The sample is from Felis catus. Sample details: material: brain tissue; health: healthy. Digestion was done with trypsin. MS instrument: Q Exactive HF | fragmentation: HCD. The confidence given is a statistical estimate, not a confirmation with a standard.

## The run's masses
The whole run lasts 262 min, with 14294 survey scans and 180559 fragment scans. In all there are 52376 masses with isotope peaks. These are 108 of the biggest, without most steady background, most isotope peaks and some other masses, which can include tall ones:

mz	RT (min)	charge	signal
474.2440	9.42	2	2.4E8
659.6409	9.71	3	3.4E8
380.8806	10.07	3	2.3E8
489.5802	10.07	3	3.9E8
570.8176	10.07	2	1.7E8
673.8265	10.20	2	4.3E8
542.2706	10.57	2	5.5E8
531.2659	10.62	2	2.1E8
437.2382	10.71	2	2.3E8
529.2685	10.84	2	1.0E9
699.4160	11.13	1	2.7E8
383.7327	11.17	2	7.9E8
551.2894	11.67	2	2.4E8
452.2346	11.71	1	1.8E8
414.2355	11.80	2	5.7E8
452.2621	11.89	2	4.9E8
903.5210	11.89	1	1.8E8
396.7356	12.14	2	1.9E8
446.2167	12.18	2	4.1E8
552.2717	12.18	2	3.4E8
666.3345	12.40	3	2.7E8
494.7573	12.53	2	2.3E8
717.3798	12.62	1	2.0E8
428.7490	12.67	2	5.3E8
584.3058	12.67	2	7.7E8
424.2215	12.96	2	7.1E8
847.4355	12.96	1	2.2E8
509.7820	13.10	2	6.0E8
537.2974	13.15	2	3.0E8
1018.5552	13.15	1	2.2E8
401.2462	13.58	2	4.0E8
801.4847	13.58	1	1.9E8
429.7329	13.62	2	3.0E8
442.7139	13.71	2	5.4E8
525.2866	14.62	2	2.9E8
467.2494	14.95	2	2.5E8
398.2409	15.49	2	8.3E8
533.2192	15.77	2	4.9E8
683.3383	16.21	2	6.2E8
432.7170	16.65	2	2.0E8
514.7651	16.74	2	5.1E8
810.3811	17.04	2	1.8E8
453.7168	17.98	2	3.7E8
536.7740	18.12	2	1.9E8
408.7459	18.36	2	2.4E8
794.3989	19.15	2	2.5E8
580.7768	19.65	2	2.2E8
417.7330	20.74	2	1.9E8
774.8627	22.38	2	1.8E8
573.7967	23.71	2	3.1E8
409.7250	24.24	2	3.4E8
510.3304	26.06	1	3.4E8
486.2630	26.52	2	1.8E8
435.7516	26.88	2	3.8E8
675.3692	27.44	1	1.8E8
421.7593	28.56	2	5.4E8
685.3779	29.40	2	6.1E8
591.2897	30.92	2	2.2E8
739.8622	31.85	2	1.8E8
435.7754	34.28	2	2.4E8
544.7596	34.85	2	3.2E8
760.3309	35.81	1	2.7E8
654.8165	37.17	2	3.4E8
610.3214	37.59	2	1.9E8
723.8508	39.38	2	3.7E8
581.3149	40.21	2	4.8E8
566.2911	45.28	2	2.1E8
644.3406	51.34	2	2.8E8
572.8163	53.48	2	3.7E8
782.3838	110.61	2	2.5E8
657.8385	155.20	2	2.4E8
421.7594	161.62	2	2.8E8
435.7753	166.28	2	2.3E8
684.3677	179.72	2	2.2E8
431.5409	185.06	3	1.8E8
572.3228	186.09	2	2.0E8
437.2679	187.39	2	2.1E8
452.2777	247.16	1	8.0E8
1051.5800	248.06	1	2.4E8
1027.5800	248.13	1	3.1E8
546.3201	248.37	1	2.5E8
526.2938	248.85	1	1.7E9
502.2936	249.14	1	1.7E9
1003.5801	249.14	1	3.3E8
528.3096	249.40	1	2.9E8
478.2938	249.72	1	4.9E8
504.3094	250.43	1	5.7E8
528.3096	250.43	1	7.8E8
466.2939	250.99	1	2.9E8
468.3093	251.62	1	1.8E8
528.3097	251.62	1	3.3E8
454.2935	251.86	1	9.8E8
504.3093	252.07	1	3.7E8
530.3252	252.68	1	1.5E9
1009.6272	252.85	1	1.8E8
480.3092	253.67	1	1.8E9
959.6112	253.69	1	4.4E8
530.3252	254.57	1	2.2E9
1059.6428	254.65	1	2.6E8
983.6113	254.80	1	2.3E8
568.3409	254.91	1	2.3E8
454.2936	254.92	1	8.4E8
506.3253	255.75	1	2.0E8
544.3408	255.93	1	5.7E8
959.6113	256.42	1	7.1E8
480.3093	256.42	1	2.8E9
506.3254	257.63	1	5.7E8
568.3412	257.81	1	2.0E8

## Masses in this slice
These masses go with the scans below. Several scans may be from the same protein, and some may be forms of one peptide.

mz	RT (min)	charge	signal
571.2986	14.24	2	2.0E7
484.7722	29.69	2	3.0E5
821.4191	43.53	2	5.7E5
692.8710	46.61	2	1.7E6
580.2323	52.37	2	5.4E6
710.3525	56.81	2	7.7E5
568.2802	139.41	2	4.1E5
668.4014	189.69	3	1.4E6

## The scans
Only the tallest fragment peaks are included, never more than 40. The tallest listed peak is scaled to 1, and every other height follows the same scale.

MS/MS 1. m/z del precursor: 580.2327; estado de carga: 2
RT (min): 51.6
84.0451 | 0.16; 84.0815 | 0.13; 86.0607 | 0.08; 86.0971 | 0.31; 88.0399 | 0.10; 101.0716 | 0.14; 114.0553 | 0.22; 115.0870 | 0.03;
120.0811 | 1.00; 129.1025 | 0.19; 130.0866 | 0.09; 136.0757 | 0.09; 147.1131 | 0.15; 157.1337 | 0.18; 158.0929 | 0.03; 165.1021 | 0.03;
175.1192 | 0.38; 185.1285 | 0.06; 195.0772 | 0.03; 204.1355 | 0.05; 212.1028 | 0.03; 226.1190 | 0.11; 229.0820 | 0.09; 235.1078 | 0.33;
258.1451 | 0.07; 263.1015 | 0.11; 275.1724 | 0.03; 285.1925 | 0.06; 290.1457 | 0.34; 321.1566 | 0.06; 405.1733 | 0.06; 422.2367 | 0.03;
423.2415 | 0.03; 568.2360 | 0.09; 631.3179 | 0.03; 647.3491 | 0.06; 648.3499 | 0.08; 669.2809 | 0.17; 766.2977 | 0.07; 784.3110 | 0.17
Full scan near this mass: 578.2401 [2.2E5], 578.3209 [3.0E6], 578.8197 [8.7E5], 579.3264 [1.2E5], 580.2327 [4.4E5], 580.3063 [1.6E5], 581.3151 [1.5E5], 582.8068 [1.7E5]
Explained peaks:
y1: 175.1192
y2: 290.1457
y3: 405.1733
y4: 568.2360
y5: 669.2809
y6: 784.3110
b1: 114.0553
b2: 229.0820
y1-NH3: 158.0929
y6-H2O: 766.2977
a1: 86.0607
internal DF-CO: 235.1078
internal DF: 263.1015
D immonium: 88.0399
F immonium: 120.0811
Y immonium: 136.0757
Assignment: [+42.0106]-ADFDTYDDR, 99%

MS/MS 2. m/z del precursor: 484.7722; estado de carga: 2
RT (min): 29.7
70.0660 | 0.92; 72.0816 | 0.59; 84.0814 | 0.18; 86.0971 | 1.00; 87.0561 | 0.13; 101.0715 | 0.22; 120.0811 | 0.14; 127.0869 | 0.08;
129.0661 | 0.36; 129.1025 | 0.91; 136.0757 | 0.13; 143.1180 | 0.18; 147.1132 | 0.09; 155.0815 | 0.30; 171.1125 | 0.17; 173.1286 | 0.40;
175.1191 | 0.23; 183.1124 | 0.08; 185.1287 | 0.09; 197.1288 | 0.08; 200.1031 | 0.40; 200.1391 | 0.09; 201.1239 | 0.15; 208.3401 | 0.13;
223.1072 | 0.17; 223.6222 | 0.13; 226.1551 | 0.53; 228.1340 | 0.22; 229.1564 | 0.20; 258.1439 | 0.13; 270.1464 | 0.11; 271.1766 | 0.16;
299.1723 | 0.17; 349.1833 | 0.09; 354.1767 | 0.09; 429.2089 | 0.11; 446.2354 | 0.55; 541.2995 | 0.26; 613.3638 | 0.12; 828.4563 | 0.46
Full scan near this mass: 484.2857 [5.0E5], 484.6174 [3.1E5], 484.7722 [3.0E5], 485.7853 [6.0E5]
Explained peaks:
y1: 147.1132
y5: 541.2995
b2: 201.1239
y1-H2O: 129.1025
y2-H2O: 200.1391
b2-H2O: 183.1124
a2: 173.1286
P immonium: 70.0660
K-NH3 immonium: 84.0814
L/I immonium: 86.0971
N immonium: 87.0561
Assignment: SLNLPPEAK, 90%
Further peaks fit a co-eluting peptide: AGAVVPKPTALPSSR/3 at m/z 484.29, with b2 129.0661, y1 175.1191, b3 200.1031, b4 299.1723, y3 349.1833, y4 446.2354, y8 828.4563

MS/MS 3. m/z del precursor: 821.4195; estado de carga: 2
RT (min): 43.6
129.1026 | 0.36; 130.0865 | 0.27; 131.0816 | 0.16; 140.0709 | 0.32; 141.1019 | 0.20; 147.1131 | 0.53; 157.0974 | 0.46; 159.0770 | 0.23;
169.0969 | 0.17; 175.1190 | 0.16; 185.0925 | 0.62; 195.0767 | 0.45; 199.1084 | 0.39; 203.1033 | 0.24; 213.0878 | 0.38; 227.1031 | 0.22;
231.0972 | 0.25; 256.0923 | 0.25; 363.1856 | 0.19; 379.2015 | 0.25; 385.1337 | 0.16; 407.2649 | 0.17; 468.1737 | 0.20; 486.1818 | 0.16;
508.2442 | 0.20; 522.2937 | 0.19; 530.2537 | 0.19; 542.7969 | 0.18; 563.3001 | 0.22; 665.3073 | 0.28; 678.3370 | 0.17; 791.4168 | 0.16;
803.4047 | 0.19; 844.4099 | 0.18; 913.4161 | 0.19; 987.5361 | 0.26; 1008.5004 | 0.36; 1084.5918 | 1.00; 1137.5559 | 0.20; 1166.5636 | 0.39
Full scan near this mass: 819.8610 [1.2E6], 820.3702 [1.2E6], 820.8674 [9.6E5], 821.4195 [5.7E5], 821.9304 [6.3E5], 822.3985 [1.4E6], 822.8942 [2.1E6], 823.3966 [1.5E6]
Explained peaks:
y1: 147.1131
y3: 363.1856
y5: 563.3001
y6: 678.3370
y7: 791.4168
y9: 987.5361
y10: 1084.5918
y10 2+: 542.7969
b2: 185.0925
y1-H2O: 129.1026
y1-NH3: 130.0865
a2: 157.0974
internal PPVI: 407.2649
internal PPVID: 522.2937
Assignment: SPTGNTPPVIDTVSEK, 99%

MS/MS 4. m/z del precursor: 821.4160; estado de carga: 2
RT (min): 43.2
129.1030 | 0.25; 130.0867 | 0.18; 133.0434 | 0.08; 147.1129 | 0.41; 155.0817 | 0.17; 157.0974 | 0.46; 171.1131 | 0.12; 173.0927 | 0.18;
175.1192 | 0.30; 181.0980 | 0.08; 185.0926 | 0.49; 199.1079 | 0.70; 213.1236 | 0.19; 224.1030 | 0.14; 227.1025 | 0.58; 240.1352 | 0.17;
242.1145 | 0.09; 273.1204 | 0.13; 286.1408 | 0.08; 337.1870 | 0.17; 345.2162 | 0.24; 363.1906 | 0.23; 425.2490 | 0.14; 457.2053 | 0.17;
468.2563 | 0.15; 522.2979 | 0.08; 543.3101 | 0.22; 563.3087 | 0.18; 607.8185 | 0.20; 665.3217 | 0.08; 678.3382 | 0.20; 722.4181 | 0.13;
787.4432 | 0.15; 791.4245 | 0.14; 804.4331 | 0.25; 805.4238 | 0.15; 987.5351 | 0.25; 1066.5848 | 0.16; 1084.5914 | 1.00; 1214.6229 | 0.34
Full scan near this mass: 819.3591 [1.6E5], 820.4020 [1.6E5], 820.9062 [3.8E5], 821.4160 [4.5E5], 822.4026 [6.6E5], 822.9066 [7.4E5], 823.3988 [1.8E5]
Same precursor as scan 3 and at about the same time. The peaks in common include that scan's b2, y1, y3, y5, y6, y7, y9 and y10.
Explained peaks:
y1: 147.1129
y3: 363.1906
y5: 563.3087
y6: 678.3382
y7: 791.4245
y9: 987.5351
y10: 1084.5914
b2: 185.0926
b3: 286.1408
b5: 457.2053
y1-H2O: 129.1030
y1-NH3: 130.0867
y10-H2O: 1066.5848
a2: 157.0974
internal PT-CO: 171.1131
internal PT-H2O: 181.0980
internal PT: 199.1079
internal TGN: 273.1204
internal PPVID: 522.2979
Assignment: SPTGNTPPVIDTVSEK, 99%

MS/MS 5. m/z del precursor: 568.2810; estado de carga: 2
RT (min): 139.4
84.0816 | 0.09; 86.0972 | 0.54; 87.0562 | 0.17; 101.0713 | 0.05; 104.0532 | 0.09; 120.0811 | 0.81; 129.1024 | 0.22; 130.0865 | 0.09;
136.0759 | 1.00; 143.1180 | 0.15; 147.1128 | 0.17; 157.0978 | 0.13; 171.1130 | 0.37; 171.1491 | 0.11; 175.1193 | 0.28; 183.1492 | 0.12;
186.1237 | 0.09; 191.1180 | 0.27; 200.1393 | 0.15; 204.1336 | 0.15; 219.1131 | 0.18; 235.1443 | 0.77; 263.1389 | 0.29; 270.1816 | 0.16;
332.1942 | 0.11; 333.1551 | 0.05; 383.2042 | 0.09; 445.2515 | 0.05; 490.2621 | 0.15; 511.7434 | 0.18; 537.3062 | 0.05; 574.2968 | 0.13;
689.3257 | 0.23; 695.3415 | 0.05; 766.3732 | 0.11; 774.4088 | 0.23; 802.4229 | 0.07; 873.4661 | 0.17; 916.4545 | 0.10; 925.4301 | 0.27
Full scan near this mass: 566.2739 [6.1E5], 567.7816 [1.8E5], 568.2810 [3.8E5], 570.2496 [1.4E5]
Explained peaks:
y1: 147.1128
y4: 537.3062
y8: 925.4301
y9 2+: 511.7434
y1-H2O: 129.1024
y1-NH3: 130.0865
a2: 183.1492
a3: 270.1816
K-NH3 immonium: 84.0816
L/I immonium: 86.0972
N immonium: 87.0562
Y immonium: 136.0759
Assignment: LPSGEDYNLK, 80%
Further peaks fit a co-eluting peptide: FANLNEQAAR/2 at m/z 567.29, with y1 175.1193, b2 219.1131, b3 333.1551, y4 445.2515, y5 574.2968, b6 689.3257

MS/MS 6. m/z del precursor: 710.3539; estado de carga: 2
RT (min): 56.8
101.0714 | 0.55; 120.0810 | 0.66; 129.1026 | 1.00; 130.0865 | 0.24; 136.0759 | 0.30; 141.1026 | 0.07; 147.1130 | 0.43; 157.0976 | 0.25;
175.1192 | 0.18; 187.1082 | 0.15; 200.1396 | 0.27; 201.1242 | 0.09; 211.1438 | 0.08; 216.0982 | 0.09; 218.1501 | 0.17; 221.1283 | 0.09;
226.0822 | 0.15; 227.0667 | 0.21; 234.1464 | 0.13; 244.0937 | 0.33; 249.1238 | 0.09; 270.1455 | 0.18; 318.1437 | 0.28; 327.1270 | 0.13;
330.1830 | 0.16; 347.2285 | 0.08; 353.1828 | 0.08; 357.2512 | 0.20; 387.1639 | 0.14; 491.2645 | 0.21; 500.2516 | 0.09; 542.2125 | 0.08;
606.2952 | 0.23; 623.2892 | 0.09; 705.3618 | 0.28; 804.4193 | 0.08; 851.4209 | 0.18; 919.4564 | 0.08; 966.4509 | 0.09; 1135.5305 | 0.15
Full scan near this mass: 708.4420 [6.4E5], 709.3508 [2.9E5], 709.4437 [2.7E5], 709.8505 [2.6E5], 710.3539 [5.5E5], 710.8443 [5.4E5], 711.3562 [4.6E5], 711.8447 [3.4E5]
Explained peaks:
y1: 147.1130
y2: 218.1501
y4: 491.2645
y5: 606.2952
y6: 705.3618
y6 2+: 353.1828
y8: 919.4564
y10: 1135.5305
b2: 157.0976
y1-NH3: 130.0865
y2-H2O: 200.1396
y2-NH3: 201.1242
y11-H2O 2+: 623.2892
a2: 129.1026
internal QD-CO: 216.0982
internal QD: 244.0937
Q immonium: 101.0714
Assignment: GVQDTDVVDC[+57.0215]LAK, 99%

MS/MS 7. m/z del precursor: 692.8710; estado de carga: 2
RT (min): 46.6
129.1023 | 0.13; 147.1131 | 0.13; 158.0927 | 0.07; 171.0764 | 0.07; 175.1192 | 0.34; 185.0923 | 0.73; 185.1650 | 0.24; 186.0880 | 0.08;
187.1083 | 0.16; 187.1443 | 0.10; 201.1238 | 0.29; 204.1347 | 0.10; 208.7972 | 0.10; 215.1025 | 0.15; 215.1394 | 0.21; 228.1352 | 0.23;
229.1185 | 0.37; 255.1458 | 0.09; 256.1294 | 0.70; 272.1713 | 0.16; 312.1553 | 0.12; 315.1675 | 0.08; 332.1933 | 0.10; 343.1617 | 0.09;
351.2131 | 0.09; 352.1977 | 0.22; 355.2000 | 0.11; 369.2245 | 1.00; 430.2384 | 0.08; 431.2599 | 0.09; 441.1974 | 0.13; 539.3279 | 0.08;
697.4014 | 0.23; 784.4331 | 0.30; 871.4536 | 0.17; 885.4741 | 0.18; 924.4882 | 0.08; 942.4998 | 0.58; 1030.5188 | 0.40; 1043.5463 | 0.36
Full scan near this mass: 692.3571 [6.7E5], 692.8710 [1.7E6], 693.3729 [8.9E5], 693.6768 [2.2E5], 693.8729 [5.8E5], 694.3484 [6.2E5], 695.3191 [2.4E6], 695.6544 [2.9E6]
Explained peaks:
y1: 175.1192
y2: 272.1713
y4: 430.2384
y10: 1030.5188
b2: 185.0923
b3: 256.1294
b4: 355.2000
y1-NH3: 158.0927
y2-NH3: 255.1458
a3: 228.1352
Assignment: [+42.0106]-AAAVSPTSVESAPR, 90%

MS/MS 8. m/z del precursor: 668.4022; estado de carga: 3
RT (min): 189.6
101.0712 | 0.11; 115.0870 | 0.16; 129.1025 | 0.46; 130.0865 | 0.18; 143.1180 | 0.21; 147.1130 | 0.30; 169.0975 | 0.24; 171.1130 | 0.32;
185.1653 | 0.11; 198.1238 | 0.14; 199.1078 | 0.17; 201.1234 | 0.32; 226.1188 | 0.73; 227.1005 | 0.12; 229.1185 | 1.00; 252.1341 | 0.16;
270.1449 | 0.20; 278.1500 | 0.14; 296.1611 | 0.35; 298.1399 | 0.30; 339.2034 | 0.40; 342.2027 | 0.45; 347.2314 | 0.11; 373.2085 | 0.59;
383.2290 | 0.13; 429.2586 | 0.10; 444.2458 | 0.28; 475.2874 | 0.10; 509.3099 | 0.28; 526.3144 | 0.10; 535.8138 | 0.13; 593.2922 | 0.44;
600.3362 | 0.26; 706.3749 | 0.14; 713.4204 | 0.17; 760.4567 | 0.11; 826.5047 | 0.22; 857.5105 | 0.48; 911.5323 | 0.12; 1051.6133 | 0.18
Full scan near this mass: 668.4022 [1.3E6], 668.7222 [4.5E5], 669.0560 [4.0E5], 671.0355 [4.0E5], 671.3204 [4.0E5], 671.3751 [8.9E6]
Explained peaks:
y1: 147.1130
y3: 347.2314
y4: 475.2874
y7: 760.4567
y8: 857.5105
y8 2+: 429.2586
b2: 229.1185
b3: 342.2027
y1-H2O: 129.1025
y1-NH3: 130.0865
a2: 201.1234
internal TPA-H2O: 252.1341
internal TPA: 270.1449
internal PPT-H2O: 278.1500
internal PPT: 296.1611
internal PAE: 298.1399
internal IPTA: 383.2290
internal PPTPAE: 593.2922
Q immonium: 101.0712
Assignment: VELVPPTPAEIPTAIQSLK, 90%
Further peaks fit a co-eluting peptide: GLLPQLLGVAPEK/2 at m/z 667.91, with b2 171.1130, y3 373.2085, y4 444.2458, b5 509.3099, y6 600.3362, y7 713.4204, y8 826.5047, y10 1051.6133

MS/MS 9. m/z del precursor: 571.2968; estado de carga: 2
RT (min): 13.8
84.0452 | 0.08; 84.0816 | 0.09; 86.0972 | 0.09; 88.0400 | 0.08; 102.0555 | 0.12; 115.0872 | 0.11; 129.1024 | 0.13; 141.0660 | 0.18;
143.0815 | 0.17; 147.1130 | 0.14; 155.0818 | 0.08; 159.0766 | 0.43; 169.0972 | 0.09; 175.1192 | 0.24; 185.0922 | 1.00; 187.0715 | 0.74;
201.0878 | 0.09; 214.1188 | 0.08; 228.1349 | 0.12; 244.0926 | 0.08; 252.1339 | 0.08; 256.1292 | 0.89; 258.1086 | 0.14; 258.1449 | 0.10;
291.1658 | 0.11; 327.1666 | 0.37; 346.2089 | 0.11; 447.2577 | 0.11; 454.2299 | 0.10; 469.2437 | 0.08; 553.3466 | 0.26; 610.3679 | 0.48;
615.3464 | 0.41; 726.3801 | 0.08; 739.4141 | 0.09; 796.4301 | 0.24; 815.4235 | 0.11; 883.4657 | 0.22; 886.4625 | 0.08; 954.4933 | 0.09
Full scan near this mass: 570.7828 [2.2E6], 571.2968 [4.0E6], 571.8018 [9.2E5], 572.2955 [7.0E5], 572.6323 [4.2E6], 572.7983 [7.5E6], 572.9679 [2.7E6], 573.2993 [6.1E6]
Explained peaks:
y1: 147.1130
y3: 346.2089
y4: 447.2577
y6: 615.3464
y8: 815.4235
y9: 886.4625
b2: 185.0922
b3: 256.1292
b4: 327.1666
y1-H2O: 129.1024
y2-NH3: 258.1449
y7-H2O: 726.3801
a3: 228.1349
internal AA-CO: 115.0872
internal AA: 143.0815
internal PA: 169.0972
internal AE: 201.0878
internal AAA: 214.1188
internal PATAQ: 469.2437
E-H2O immonium: 84.0452
K-NH3 immonium: 84.0816
E immonium: 102.0555
Assignment: [+42.0106]-AAAAAEPATAQK, 99%
Further peaks fit a co-eluting peptide: GEASGEGPPLAR/2 at m/z 570.78, with y1 175.1192, b2 187.0715, b3 258.1086, y5 553.3466, y6 610.3679, y7 739.4141, y8 796.4301, y9 883.4657

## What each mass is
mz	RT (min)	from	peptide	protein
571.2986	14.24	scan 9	[+42.0106]-AAAAAEPATAQK	SUGT1
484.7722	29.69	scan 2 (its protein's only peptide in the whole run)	SLNLPPEAK	APBA2 (rests on one peptide)
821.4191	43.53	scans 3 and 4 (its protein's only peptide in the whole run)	SPTGNTPPVIDTVSEK	APC (rests on one peptide)
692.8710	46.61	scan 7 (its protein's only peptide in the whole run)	[+42.0106]-AAAVSPTSVESAPR	QTRT1 (rests on one peptide)
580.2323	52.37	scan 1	[+42.0106]-ADFDTYDDR	EIF4H
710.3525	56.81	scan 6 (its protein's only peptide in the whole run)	GVQDTDVVDC[+57.0215]LAK	HK1 (rests on one peptide)
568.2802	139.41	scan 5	LPSGEDYNLK (uncertain)	SUGT1, if the peptide is right
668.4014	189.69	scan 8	VELVPPTPAEIPTAIQSLK	ATP5MG